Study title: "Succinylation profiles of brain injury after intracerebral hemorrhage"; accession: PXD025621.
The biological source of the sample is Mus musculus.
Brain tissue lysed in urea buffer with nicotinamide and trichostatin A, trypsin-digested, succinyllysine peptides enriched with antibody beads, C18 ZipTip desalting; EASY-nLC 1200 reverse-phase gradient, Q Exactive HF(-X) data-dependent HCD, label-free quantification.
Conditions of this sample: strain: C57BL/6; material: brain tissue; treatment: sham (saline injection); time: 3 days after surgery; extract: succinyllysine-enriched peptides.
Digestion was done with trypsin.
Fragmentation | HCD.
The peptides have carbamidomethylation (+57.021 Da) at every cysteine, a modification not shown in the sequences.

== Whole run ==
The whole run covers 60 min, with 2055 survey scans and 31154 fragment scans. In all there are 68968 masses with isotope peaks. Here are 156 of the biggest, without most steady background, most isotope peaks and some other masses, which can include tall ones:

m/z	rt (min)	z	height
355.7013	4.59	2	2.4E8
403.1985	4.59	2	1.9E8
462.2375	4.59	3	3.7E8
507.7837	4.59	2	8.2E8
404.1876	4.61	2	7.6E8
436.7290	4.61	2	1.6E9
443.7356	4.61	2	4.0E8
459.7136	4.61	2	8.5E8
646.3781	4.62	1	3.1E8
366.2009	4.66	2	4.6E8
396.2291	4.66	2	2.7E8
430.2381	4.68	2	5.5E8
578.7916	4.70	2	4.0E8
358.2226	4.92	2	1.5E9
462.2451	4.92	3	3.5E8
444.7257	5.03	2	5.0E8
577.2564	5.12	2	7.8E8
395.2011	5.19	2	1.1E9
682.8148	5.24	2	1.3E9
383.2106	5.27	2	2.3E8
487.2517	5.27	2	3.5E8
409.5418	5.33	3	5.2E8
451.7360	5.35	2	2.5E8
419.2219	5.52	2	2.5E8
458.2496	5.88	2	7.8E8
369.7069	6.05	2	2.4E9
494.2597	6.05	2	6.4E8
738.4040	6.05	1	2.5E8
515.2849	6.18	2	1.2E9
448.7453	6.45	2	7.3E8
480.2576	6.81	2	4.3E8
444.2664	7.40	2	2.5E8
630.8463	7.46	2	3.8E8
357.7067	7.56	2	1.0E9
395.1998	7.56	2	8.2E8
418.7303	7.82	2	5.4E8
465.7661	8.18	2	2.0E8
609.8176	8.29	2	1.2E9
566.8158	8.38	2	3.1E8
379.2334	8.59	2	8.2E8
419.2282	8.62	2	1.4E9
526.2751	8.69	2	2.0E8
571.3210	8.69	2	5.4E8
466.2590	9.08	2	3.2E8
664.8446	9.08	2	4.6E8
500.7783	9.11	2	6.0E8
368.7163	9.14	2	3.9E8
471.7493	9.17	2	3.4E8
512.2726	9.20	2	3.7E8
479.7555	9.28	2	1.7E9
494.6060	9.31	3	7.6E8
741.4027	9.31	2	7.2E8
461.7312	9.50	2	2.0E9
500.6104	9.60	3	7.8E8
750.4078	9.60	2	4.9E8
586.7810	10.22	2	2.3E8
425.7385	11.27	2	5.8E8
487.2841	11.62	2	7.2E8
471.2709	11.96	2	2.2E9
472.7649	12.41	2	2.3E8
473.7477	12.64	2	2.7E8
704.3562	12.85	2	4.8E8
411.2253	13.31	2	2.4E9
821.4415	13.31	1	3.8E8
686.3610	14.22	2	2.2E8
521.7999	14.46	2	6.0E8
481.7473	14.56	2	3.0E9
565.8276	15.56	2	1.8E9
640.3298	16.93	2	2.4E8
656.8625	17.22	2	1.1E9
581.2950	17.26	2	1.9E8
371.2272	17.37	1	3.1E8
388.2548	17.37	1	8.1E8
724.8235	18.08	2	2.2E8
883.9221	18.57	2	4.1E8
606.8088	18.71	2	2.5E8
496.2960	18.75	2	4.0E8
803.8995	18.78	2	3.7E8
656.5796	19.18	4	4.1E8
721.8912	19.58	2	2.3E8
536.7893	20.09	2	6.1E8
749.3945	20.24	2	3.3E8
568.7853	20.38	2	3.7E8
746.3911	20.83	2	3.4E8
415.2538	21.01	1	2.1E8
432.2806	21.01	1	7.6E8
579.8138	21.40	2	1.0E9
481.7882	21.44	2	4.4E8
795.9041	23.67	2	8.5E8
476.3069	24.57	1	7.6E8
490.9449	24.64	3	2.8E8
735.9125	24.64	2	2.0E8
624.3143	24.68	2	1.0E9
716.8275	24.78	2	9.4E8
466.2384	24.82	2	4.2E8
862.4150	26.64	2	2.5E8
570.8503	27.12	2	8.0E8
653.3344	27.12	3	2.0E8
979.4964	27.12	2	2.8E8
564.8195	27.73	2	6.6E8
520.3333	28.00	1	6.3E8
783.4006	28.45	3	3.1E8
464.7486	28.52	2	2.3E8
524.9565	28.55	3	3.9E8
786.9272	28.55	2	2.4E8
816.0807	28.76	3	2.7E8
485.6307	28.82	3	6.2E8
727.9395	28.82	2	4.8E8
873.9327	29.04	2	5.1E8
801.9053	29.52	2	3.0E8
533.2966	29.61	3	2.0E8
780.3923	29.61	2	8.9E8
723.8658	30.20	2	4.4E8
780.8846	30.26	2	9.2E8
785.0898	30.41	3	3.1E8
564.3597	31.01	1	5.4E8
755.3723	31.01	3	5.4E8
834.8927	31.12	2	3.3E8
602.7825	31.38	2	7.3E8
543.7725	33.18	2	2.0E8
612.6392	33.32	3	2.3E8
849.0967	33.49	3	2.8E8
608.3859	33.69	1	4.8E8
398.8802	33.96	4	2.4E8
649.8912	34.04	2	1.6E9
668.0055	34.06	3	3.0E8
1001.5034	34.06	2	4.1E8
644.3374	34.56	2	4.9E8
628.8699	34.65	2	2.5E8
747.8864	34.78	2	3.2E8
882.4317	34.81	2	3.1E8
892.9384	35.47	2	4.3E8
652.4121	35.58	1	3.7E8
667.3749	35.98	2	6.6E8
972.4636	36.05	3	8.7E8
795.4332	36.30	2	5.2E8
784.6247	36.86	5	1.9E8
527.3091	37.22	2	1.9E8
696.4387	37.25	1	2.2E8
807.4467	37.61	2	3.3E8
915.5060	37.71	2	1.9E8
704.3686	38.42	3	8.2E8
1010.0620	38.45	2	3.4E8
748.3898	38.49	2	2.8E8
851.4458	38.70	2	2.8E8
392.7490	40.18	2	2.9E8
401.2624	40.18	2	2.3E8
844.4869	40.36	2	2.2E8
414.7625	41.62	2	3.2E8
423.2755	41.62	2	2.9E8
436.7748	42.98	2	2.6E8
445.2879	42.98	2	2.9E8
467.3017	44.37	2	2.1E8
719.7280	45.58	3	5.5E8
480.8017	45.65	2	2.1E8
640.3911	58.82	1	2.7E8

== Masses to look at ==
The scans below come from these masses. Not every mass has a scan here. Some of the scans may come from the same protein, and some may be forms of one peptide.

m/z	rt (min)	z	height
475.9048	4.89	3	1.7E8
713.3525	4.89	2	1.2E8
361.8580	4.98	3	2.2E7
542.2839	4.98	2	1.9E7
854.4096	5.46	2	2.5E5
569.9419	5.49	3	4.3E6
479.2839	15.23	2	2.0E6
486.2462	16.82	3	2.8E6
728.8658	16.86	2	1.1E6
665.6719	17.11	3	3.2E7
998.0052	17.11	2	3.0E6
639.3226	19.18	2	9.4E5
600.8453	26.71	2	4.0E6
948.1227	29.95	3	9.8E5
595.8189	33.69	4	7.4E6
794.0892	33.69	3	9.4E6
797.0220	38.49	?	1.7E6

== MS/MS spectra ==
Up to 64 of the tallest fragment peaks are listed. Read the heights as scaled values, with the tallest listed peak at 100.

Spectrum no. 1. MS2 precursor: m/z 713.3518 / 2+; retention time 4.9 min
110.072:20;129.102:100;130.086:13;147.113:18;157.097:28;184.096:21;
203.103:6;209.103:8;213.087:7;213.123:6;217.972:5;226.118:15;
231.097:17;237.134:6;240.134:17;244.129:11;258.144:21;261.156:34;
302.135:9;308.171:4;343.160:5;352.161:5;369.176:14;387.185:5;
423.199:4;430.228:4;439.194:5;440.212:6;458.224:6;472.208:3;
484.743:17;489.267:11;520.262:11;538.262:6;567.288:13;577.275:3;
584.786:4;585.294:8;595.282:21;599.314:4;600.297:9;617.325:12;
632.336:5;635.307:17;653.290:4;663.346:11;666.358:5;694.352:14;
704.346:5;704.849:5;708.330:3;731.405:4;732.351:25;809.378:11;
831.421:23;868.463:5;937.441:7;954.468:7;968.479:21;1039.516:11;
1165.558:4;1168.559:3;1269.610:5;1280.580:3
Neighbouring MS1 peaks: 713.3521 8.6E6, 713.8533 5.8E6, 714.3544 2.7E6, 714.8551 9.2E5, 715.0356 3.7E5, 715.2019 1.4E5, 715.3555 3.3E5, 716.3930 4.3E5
Annotated peaks: {"y1 +K": 147.113, "y2 +N": 261.156, "y3 +K[+100.0160]": 489.267, "y4 +Q": 617.325, "y5 +D": 732.351, "y6 +V": 831.421, "y7 +H": 968.479, "y7 2+": 484.743, "y8 +A": 1039.516, "y8 2+": 520.262, "y9 +E": 1168.559, "y9 2+": 584.786, "y10 +T": 1269.610, "y10 2+": 635.307, "b2 +GV": 157.097, "b3 +T": 258.144, "b4 +E": 387.185, "b5 +A": 458.224, "b6 +H": 595.282, "b7 +V": 694.352, "b8 +D": 809.378, "b9 +Q": 937.441, "b10 +K[+100.0160]": 1165.558, "y1-NH3": 130.086, "y2-NH3": 244.129, "y4-H2O": 599.314, "y4-NH3": 600.297, "b3-H2O": 240.134, "b4-H2O": 369.176, "b5-H2O": 440.212, "b6-H2O": 577.275, "a2": 129.102, "a5": 430.228, "a6": 567.288, "a7": 666.358, "p-H2O 2+": 704.346, "int. TE-CO": 203.103, "int. AH": 209.103, "int. TE-H2O": 213.087, "int. TE": 231.097, "int. HV": 237.134, "int. TEA": 302.135, "int. AHV": 308.171, "int. K[+100.0160]N": 343.160, "int. HVD": 352.161, "int. AHVD": 423.199, "int. TEAH": 439.194, "H immonium": 110.072, "p-H2O 2+ isotope": 704.849}
Top hit: GVTEAHVDQK[+100.0160]NK (firm)

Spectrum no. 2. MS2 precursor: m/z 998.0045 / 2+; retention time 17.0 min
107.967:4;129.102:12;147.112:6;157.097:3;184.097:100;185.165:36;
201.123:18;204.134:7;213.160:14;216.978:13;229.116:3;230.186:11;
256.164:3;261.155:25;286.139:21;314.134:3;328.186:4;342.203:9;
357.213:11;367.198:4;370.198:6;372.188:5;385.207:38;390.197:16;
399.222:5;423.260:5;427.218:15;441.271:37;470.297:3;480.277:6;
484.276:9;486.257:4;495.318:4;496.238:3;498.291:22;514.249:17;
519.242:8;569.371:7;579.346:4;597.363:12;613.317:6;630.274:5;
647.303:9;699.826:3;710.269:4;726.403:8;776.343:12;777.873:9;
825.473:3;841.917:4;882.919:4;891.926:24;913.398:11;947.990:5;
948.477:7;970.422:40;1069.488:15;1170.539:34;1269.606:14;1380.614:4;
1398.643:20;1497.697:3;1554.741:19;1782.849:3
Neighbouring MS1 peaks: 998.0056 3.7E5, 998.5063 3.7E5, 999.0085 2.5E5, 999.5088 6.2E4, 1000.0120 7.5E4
Annotated peaks: {"y1 +K": 147.112, "y2 +G": 204.134, "y3 +G": 261.155, "y4 +E": 390.197, "y5 +E": 519.242, "y6 +Q": 647.303, "y7 +E": 776.343, "y8 +H": 913.398, "y9 +G": 970.422, "y10 +V": 1069.488, "y11 +T": 1170.539, "y12 +V": 1269.606, "y13 +E": 1398.643, "y13 2+": 699.826, "y15 +GV": 1554.741, "y15 2+": 777.873, "y16 +K[+100.0160]": 1782.849, "y16 2+": 891.926, "y17 2+ +I": 948.477, "b2 +VI": 213.160, "b3 +K[+100.0160]": 441.271, "b4 +G": 498.291, "b5 +V": 597.363, "b6 +E": 726.403, "b7 +V": 825.473, "y1-H2O": 129.102, "y4-H2O": 372.188, "y6-NH3": 630.274, "y16-H2O 2+": 882.919, "b3-H2O": 423.260, "b4-H2O": 480.277, "b5-H2O": 579.346, "a2": 185.165, "a4": 470.297, "int. GV": 157.097, "int. VT": 201.123, "int. VE": 229.116, "int. K[+100.0160]G": 286.139, "int. VEV": 328.186, "int. IK[+100.0160]": 342.203, "int. VTVG": 357.213, "int. K[+100.0160]GV": 385.207, "int. IK[+100.0160]G": 399.222, "int. K[+100.0160]GVE": 514.249}
Top hit: VIK[+100.0160]GVEVTVGHEQEEGGK (firm)

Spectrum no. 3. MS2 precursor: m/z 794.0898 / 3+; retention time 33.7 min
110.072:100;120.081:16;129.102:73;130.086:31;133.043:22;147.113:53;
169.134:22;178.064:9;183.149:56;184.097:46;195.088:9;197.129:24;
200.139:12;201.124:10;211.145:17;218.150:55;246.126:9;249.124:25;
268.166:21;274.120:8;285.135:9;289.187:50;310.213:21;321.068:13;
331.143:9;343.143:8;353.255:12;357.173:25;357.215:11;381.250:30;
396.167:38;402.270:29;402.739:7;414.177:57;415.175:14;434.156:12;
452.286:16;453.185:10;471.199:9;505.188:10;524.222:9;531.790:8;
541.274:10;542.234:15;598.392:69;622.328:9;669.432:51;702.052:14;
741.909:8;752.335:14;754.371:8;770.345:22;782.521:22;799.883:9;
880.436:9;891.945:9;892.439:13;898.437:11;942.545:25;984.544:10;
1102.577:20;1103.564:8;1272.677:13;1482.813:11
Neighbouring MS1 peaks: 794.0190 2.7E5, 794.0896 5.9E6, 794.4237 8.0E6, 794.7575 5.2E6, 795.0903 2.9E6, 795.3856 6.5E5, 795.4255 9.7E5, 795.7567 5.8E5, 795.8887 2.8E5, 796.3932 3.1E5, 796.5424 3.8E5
Annotated peaks: {"y1 +K": 147.113, "y2 +A": 218.150, "y3 +A": 289.187, "y4 +L": 402.270, "y6 +PV": 598.392, "y7 +A": 669.432, "y8 +I": 782.521, "y9 +C": 942.545, "y10 +C": 1102.577, "y12 +GL": 1272.677, "y14 +PI": 1482.813, "y14 2+": 741.909, "y19 3+": 702.052, "b3 +EFH": 414.177, "b4 +G": 471.199, "b5 +A": 542.234, "b6 +K[+100.0160]": 770.345, "b7 +K": 898.437, "b13 2+": 799.883, "b15 2+ +IA": 891.945, "y1-H2O": 129.102, "y1-NH3": 130.086, "y2-H2O": 200.139, "y2-NH3": 201.124, "b3-H2O": 396.167, "b4-H2O": 453.185, "b5-H2O": 524.222, "b6-H2O": 752.335, "b7-H2O": 880.436, "a2": 249.124, "int. PV-CO": 169.134, "int. PI-CO": 183.149, "int. HG": 195.088, "int. PV": 197.129, "int. PI": 211.145, "int. LC-CO": 246.126, "int. PIG": 268.166, "int. LC": 274.120, "int. FH": 285.135, "int. PVL": 310.213, "int. CC": 321.068, "int. GLC": 331.143, "int. K[+100.0160]K": 357.215, "int. PIGL": 381.250, "int. LCC": 434.156, "int. PVLAA": 452.286, "int. CCIA": 505.188, "H immonium": 110.072, "F immonium": 120.081, "C(cam) immonium": 133.043, "b15 2+ isotope": 892.439}
Top hit: EFHGAK[+100.0160]KPIGLCCIAPVLAAK (firm)

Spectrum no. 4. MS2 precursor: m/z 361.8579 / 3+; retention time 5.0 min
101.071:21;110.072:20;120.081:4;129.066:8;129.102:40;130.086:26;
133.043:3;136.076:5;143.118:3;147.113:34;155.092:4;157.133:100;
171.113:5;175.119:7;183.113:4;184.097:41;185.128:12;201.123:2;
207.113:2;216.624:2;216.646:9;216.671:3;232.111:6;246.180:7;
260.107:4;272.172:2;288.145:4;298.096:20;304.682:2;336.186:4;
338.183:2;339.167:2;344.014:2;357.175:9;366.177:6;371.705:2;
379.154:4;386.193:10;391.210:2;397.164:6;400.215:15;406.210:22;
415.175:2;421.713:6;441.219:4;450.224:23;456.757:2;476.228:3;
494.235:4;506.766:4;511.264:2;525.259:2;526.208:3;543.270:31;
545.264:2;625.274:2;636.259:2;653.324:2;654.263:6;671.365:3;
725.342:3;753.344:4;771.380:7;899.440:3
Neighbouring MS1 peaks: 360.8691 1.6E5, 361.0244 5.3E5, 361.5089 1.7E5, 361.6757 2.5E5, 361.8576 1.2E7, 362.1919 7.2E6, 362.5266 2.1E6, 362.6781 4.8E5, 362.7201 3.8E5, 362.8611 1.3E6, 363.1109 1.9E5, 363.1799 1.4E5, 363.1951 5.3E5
Annotated peaks: {"y1 +K": 147.113, "y2 +V": 246.180, "y3 +C": 406.210, "y4 +H": 543.270, "y5 +K[+100.0160]": 771.380, "y5 2+": 386.193, "y6 2+ +A": 421.713, "y7 +G": 899.440, "y7 2+": 450.224, "y8 2+ +L": 506.766, "b2 +AL": 185.128, "y1-H2O": 129.102, "y1-NH3": 130.086, "y4-H2O": 525.259, "a2": 157.133, "int. GA-CO": 101.071, "int. GA": 129.066, "int. LG-CO": 143.118, "int. LG": 171.113, "int. CV-CO": 232.111, "int. CV": 260.107, "int. HC": 298.096, "int. K[+100.0160]H-CO": 338.183, "int. GAK[+100.0160]": 357.175, "int. K[+100.0160]H": 366.177, "int. HCV": 397.164, "int. GAK[+100.0160]H": 494.235, "int. K[+100.0160]HC": 526.208, "int. K[+100.0160]HCV": 625.274, "H immonium": 110.072, "C(cam) immonium": 133.043}
Top hit: ALGAK[+100.0160]HCVK (firm)

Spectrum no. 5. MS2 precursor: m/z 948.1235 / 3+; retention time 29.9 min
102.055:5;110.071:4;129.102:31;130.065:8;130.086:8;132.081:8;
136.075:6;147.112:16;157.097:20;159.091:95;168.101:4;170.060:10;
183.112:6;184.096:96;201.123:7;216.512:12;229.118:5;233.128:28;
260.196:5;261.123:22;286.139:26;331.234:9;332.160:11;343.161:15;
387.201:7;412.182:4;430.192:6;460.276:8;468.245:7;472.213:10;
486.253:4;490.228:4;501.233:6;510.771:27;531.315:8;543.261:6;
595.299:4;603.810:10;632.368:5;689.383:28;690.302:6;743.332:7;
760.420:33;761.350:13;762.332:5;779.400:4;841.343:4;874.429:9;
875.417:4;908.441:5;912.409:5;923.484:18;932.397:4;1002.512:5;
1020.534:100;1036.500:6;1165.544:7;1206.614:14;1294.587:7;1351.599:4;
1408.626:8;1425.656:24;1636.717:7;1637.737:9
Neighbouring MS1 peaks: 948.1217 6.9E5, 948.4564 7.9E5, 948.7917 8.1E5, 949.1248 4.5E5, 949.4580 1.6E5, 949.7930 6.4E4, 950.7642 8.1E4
Annotated peaks: {"y1 +K": 147.112, "y2 +I": 260.196, "y3 +A": 331.234, "y4 +E": 460.276, "y5 +A": 531.315, "y6 +T": 632.368, "y7 +G": 689.383, "y8 +A": 760.420, "y9 +Y": 923.484, "y10 +P": 1020.534, "y10 2+": 510.771, "y11 +W": 1206.614, "y11 2+": 603.810, "b2 +GV": 157.097, "b3 +E": 286.139, "b5 +VT": 486.253, "b8 +VGH": 779.400, "b9 +E": 908.441, "b10 +Q": 1036.500, "b11 +E": 1165.544, "b12 +E": 1294.587, "b13 +G": 1351.599, "b14 +G": 1408.626, "y1-NH3": 130.086, "y10-H2O": 1002.512, "y11-NH3 2+": 595.299, "b5-H2O": 468.245, "a2": 129.102, "int. VT-H2O": 183.112, "int. VT": 201.123, "int. VE": 229.118, "int. PY-CO": 233.128, "int. PY": 261.123, "int. PYA": 332.160, "int. GGK[+100.0160]": 343.161, "int. PYAGT": 490.228, "E immonium": 102.055, "H immonium": 110.071, "Y immonium": 136.075, "W immonium": 159.091}
Top hit: GVEVTVGHEQEEGGK[+100.0160]WPYAGTAEAIK (firm)

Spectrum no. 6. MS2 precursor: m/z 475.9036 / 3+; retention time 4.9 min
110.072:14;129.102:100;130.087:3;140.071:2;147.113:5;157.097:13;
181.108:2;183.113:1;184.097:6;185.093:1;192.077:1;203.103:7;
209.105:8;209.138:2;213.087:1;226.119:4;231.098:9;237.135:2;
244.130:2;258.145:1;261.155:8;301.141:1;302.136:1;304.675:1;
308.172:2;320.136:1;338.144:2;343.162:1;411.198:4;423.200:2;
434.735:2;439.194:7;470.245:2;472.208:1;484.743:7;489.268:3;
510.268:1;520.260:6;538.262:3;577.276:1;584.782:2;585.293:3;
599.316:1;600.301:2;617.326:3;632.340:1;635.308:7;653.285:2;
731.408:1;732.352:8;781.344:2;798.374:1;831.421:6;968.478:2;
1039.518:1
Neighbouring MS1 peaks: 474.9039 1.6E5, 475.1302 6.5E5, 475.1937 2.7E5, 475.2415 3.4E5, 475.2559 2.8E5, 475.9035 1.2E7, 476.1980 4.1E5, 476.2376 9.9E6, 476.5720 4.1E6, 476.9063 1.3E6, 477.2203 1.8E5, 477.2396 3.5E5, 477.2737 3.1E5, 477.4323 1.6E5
The same neutral mass as scan 1, at another charge and at about the same time. Shared peaks include that scan's y5, y6, y7, y7 2+, y8, y8 2+, y9 2+ and y10 2+.
Annotated peaks: {"y1 +K": 147.113, "y2 +N": 261.155, "y3 +K[+100.0160]": 489.268, "y4 +Q": 617.326, "y5 +D": 732.352, "y6 +V": 831.421, "y7 +H": 968.478, "y7 2+": 484.743, "y8 +A": 1039.518, "y8 2+": 520.260, "y9 2+ +E": 584.782, "y10 2+ +T": 635.308, "b2 +GV": 157.097, "b3 +T": 258.145, "y1-NH3": 130.087, "y2-NH3": 244.130, "y4-H2O": 599.316, "y4-NH3": 600.301, "b6-H2O": 577.276, "a2": 129.102, "int. AH-CO": 181.108, "int. TE-CO": 203.103, "int. AH": 209.105, "int. HV-CO": 209.138, "int. TE-H2O": 213.087, "int. TE": 231.098, "int. HV": 237.135, "int. TEA": 302.136, "int. AHV": 308.172, "int. EAH-H2O": 320.136, "int. EAH": 338.144, "int. K[+100.0160]N": 343.162, "int. AHVD": 423.200, "int. TEAH": 439.194, "H immonium": 110.072}
Top hit: GVTEAHVDQK[+100.0160]NK (firm)

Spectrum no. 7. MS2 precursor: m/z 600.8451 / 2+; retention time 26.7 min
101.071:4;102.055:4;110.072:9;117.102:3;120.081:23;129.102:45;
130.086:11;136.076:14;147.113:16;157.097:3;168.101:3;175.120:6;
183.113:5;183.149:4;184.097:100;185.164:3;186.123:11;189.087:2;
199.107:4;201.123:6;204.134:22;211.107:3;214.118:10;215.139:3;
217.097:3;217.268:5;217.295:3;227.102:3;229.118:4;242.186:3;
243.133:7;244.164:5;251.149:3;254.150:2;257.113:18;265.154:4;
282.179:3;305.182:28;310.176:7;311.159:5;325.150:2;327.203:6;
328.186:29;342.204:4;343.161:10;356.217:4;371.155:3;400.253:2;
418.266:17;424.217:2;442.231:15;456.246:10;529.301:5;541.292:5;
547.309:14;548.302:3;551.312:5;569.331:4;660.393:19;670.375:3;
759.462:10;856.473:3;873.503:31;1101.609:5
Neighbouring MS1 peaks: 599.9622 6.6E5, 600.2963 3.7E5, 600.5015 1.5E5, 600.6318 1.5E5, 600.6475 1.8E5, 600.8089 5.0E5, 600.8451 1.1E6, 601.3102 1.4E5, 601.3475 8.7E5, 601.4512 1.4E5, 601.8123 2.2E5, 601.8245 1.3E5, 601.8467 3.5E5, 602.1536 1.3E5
Annotated peaks: {"y1 +K": 147.113, "y2 +G": 204.134, "y3 +T": 305.182, "y4 +L": 418.266, "y5 +E": 547.309, "y6 +L": 660.393, "y7 +V": 759.462, "y8 +N": 873.503, "y9 +K[+100.0160]": 1101.609, "y9 2+": 551.312, "b2 +VK[+100.0160]": 328.186, "b3 +N": 442.231, "y1-H2O": 129.102, "y1-NH3": 130.086, "y2-H2O": 186.123, "y4-H2O": 400.253, "y5-H2O": 529.301, "y5-H2O 2+": 265.154, "y8-NH3": 856.473, "b2-H2O": 310.176, "b2-NH3": 311.159, "b3-H2O": 424.217, "int. NV": 214.118, "int. LT": 215.139, "int. LE": 243.133, "int. NVL": 327.203, "int. VLE": 342.204, "int. K[+100.0160]N": 343.161, "int. LEL": 356.217, "int. NVLE": 456.246, "E immonium": 102.055}
Top hit: VK[+100.0160]NVLELTGK (good)

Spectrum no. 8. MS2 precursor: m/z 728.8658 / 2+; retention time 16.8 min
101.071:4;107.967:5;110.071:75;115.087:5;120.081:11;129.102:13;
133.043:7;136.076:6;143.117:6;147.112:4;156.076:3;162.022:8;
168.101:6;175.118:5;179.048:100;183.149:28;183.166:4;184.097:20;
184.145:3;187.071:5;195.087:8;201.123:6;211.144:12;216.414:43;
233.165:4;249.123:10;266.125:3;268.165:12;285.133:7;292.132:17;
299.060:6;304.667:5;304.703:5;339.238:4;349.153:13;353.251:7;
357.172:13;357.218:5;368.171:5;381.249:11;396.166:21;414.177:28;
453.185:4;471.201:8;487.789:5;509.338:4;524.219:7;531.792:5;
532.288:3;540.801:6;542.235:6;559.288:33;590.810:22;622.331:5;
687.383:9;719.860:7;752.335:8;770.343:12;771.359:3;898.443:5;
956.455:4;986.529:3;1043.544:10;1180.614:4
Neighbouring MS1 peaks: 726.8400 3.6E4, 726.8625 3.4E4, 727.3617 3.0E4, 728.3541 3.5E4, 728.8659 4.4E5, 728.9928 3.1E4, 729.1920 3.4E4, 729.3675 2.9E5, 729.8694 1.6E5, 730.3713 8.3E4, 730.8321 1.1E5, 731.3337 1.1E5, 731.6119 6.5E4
Compared with scan 3, this peptide measures about 923.53 Da lighter. The peaks in common include scan 3's b3, b4, b5, b6 and b7. Shifted by that mass: scan 3's y10 to 179.048 (y1 here), y12 to 349.153 (y3 here), y14 to 559.288 (y5 here).
Annotated peaks: {"y1 +C": 179.048, "y2 +L": 292.132, "y3 +G": 349.153, "y5 +PI": 559.288, "y6 +K": 687.383, "y8 +AK[+100.0160]": 986.529, "y9 +G": 1043.544, "y10 +H": 1180.614, "y10 2+": 590.810, "b3 +EFH": 414.177, "b4 +G": 471.201, "b5 +A": 542.235, "b6 +K[+100.0160]": 770.343, "b7 +K": 898.443, "b3-H2O": 396.166, "b4-H2O": 453.185, "b5-H2O": 524.219, "b6-H2O": 752.335, "a2": 249.123, "p-H2O 2+": 719.860, "int. PI-CO": 183.149, "int. HG": 195.087, "int. PI": 211.144, "int. HGA": 266.125, "int. PIG": 268.165, "int. FH": 285.133, "int. KPI": 339.238, "int. PIGL": 381.249, "H immonium": 110.071, "F immonium": 120.081, "C(cam) immonium": 133.043}
Top hit: EFHGAK[+100.0160]KPIGLC (good)

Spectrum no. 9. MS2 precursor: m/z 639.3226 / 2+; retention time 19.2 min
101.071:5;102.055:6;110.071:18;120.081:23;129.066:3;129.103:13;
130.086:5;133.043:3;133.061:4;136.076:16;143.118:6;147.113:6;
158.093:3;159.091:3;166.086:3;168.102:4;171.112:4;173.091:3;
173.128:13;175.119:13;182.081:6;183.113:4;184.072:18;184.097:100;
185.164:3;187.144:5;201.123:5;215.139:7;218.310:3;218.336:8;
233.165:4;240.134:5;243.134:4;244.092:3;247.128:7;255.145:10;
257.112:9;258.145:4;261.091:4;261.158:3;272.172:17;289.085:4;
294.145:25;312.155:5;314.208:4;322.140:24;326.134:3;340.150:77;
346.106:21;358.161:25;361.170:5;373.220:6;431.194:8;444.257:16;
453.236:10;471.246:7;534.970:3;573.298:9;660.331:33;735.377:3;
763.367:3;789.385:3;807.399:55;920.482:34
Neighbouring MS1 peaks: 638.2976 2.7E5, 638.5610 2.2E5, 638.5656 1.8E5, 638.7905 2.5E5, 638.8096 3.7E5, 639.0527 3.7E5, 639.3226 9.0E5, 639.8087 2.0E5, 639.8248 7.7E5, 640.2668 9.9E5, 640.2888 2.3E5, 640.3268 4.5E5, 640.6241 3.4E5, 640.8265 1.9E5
Annotated peaks: {"y1 +R": 175.119, "y2 +P": 272.172, "y3 +T": 373.220, "y4 +A": 444.257, "y5 +E": 573.298, "y6 +S": 660.331, "y7 +F": 807.399, "y8 +I": 920.482, "b2 +EK[+100.0160]": 358.161, "b3 +I": 471.246, "y1-NH3": 158.093, "y2-NH3": 255.145, "y7-H2O": 789.385, "b2-H2O": 340.150, "b3-H2O": 453.236, "a1": 102.055, "int. AT": 173.091, "int. IF-CO": 233.165, "int. IF": 261.158, "F immonium": 120.081}
Top hit: EK[+100.0160]IFSEATPR (firm)

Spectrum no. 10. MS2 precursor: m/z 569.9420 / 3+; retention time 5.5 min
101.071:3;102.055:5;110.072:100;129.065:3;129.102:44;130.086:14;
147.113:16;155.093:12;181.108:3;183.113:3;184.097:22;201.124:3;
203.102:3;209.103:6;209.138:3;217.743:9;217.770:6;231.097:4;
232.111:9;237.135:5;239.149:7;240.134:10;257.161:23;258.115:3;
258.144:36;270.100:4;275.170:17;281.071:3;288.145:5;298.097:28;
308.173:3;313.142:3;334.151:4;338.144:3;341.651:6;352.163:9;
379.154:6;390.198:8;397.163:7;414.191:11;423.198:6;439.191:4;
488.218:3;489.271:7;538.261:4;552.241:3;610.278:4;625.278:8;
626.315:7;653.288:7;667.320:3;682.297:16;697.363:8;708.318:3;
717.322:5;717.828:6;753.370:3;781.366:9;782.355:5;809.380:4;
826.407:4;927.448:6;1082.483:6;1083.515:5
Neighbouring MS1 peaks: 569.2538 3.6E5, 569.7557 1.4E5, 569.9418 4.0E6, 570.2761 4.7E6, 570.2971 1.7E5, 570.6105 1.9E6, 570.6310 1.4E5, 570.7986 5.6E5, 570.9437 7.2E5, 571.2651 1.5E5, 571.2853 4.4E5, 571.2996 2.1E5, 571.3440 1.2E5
Annotated peaks: {"y1 +K": 147.113, "y2 +Q": 275.170, "y3 +D": 390.198, "y4 +V": 489.271, "y5 +H": 626.315, "y6 +A": 697.363, "y7 +E": 826.407, "y8 +T": 927.448, "b2 +HC": 298.097, "b3 +V": 397.163, "b4 +K[+100.0160]": 625.278, "b4 2+": 313.142, "b5 +G": 682.297, "b5 2+": 341.651, "b6 +V": 781.366, "b9 +TEA": 1082.483, "b10 2+ +H": 610.278, "b12 2+ +VD": 717.322, "y1-H2O": 129.102, "y1-NH3": 130.086, "y2-H2O": 257.161, "y2-NH3": 258.144, "y7-NH3": 809.380, "b3-H2O": 379.154, "b12-H2O 2+": 708.318, "a2": 270.100, "a6": 753.370, "int. AH-CO": 181.108, "int. VT-H2O": 183.113, "int. VT": 201.124, "int. TE-CO": 203.102, "int. AH": 209.103, "int. HV-CO": 209.138, "int. TE": 231.097, "int. HV": 237.135, "int. AHV": 308.173, "int. EAH": 338.144, "int. HVD": 352.163, "int. AHVD": 423.198, "int. TEAH": 439.191, "int. CVK[+100.0160]": 488.218, "Q immonium": 101.071, "E immonium": 102.055, "H immonium": 110.072, "b12 2+ isotope": 717.828}
Top hit: HCVK[+100.0160]GVTEAHVDQK (firm)

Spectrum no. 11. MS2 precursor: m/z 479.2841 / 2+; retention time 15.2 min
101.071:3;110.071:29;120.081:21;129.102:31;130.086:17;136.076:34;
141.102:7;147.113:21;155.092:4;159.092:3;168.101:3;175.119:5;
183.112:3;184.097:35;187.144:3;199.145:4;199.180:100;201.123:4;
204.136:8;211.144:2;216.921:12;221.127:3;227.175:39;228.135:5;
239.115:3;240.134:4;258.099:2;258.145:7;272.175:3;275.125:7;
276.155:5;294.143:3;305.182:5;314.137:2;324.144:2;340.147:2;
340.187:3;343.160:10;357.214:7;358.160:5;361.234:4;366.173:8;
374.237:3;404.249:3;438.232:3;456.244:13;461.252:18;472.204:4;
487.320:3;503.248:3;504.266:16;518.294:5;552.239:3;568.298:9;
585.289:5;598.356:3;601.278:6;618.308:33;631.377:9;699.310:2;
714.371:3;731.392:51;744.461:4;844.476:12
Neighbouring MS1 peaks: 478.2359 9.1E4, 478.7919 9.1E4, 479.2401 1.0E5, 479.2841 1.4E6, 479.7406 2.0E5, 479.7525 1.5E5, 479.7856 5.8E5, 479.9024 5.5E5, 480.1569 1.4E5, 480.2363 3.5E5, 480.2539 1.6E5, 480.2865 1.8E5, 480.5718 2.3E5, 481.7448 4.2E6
Annotated peaks: {"y1 +K": 147.113, "y2 +E": 276.155, "y3 +K[+100.0160]": 504.266, "y4 +N": 618.308, "y5 +I": 731.392, "y6 +L": 844.476, "b2 +LL": 227.175, "y1-H2O": 129.102, "y1-NH3": 130.086, "y2-H2O": 258.145, "y4-NH3": 601.278, "y5-NH3": 714.371, "a2": 199.180, "int. IN": 228.135, "int. K[+100.0160]E-H2O": 340.147, "int. NK[+100.0160]": 343.160, "int. K[+100.0160]E": 358.160, "int. INK[+100.0160]": 456.244, "int. NK[+100.0160]E": 472.204, "int. INK[+100.0160]E": 585.289}
Top hit: LLINK[+100.0160]EK (firm)

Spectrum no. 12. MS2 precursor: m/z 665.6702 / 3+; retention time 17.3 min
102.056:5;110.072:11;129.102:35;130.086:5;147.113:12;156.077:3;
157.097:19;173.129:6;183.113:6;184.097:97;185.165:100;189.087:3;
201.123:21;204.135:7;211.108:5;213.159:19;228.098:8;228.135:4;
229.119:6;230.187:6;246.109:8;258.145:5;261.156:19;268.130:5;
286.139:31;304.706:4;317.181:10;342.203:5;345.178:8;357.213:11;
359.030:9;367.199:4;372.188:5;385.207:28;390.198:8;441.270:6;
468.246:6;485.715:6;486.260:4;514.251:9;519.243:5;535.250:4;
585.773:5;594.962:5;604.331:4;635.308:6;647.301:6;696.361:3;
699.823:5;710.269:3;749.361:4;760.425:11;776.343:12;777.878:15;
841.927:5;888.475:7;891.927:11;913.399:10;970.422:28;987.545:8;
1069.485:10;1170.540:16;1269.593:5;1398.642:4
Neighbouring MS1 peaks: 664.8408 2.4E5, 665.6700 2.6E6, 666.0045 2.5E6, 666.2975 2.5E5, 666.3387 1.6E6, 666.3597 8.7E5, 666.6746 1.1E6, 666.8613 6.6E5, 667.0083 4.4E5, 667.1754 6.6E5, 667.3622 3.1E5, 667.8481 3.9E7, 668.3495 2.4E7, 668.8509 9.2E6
Same neutral mass as scan 2, in a different charge state and at about the same time. Shared peaks include that scan's y8, y9, y10, y11, y13, y13 2+, y15 2+ and y16 2+.
Annotated peaks: {"y1 +K": 147.113, "y2 +G": 204.135, "y3 +G": 261.156, "y4 +E": 390.198, "y5 +E": 519.243, "y6 +Q": 647.301, "y7 +E": 776.343, "y8 +H": 913.399, "y9 +G": 970.422, "y9 2+": 485.715, "y10 +V": 1069.485, "y10 2+": 535.250, "y11 +T": 1170.540, "y11 2+": 585.773, "y12 2+ +V": 635.308, "y13 +E": 1398.642, "y13 2+": 699.823, "y14 2+ +V": 749.361, "y15 2+ +G": 777.878, "y16 2+ +K[+100.0160]": 891.927, "b2 +VI": 213.159, "b3 +K[+100.0160]": 441.270, "y1-H2O": 129.102, "y1-NH3": 130.086, "y4-H2O": 372.188, "a2": 185.165, "int. GV": 157.097, "int. VT-CO": 173.129, "int. VT-H2O": 183.113, "int. VT": 201.123, "int. VE-H2O": 211.108, "int. VE": 229.119, "int. TVG": 258.145, "int. K[+100.0160]G": 286.139, "int. IK[+100.0160]": 342.203, "int. VTVG": 357.213, "int. K[+100.0160]GV": 385.207, "int. K[+100.0160]GVE": 514.251, "E immonium": 102.056, "H immonium": 110.072}
Top hit: VIK[+100.0160]GVEVTVGHEQEEGGK (firm)

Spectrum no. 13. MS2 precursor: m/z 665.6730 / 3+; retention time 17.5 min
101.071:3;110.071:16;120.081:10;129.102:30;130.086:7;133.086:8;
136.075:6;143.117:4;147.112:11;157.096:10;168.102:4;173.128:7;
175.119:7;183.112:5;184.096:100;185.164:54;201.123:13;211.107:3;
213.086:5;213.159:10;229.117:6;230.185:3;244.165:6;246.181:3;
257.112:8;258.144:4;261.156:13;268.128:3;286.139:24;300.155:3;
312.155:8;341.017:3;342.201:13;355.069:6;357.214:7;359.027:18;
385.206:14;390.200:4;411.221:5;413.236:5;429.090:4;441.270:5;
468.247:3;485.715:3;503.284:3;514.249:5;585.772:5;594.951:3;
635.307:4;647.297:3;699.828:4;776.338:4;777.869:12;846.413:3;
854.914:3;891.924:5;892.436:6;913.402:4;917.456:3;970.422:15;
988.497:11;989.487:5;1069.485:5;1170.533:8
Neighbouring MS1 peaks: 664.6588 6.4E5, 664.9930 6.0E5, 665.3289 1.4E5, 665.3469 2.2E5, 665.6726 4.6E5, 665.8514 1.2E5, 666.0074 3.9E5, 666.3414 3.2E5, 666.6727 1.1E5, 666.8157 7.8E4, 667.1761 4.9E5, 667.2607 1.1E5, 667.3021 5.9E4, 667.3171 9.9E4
Same neutral mass as scan 2, in a different charge state and at about the same time. The peaks in common include scan 2's y7, y8, y9, y10, y11, y13 2+, y15 2+ and y16 2+.
Annotated peaks: {"y1 +K": 147.112, "y3 +GG": 261.156, "y4 +E": 390.200, "y6 +QE": 647.297, "y7 +E": 776.338, "y8 +H": 913.402, "y9 +G": 970.422, "y9 2+": 485.715, "y10 +V": 1069.485, "y11 +T": 1170.533, "y11 2+": 585.772, "y12 2+ +V": 635.307, "y13 2+ +E": 699.828, "y15 2+ +GV": 777.869, "y16 2+ +K[+100.0160]": 891.924, "y16 3+": 594.951, "b2 +VI": 213.159, "b3 +K[+100.0160]": 441.270, "b7 2+": 413.236, "y1-H2O": 129.102, "y1-NH3": 130.086, "a2": 185.164, "int. TVG": 258.144, "int. GVE-H2O": 268.128, "int. GVE": 286.139, "int. VTVG": 357.214, "int. K[+100.0160]GV": 385.206, "int. K[+100.0160]GVE": 514.249, "Q immonium": 101.071, "H immonium": 110.071}
Top hit: VIK[+100.0160]GVEVTVGHEQEEGGK (firm)

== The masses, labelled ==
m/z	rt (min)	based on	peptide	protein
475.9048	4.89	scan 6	GVTEAHVDQK[+100.0160]NK	Gatd3
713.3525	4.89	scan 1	GVTEAHVDQK[+100.0160]NK	Gatd3
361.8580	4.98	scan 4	ALGAK[+100.0160]HCVK	Gatd3
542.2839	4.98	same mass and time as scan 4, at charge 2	ALGAK[+100.0160]HCVK	Gatd3
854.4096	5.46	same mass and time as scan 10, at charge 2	HCVK[+100.0160]GVTEAHVDQK	Gatd3
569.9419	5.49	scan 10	HCVK[+100.0160]GVTEAHVDQK	Gatd3
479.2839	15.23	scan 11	LLINK[+100.0160]EK	Sirt2
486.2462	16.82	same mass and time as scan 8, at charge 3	EFHGAK[+100.0160]KPIGLC	Gatd3
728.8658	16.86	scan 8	EFHGAK[+100.0160]KPIGLC	Gatd3
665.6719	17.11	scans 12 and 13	VIK[+100.0160]GVEVTVGHEQEEGGK	Gatd3
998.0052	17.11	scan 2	VIK[+100.0160]GVEVTVGHEQEEGGK	Gatd3
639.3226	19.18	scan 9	EK[+100.0160]IFSEATPR	Sirt2
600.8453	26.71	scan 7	VK[+100.0160]NVLELTGK	Gatd3
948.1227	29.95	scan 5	GVEVTVGHEQEEGGK[+100.0160]WPYAGTAEAIK	Gatd3
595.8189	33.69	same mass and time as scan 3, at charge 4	EFHGAK[+100.0160]KPIGLCCIAPVLAAK	Gatd3
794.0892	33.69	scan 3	EFHGAK[+100.0160]KPIGLCCIAPVLAAK	Gatd3
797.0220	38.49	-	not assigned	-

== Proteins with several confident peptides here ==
- Scans 1, 2, 3, 4, 5, 6, 7, 8, 10, 12 and 13: 8 peptides of Glutamine amidotransferase-like class 1 domain-containing protein 3, mitochondrial (Gatd3, Q9D172). These scans cover residues 163-233 and 257-266 of its 266 residues.
- Scans 9 and 11: 2 peptides of NAD-dependent protein deacetylase sirtuin-2 (Sirt2, Q8VDQ8). These scans cover residues 211-220 and 283-289 of its 389 residues.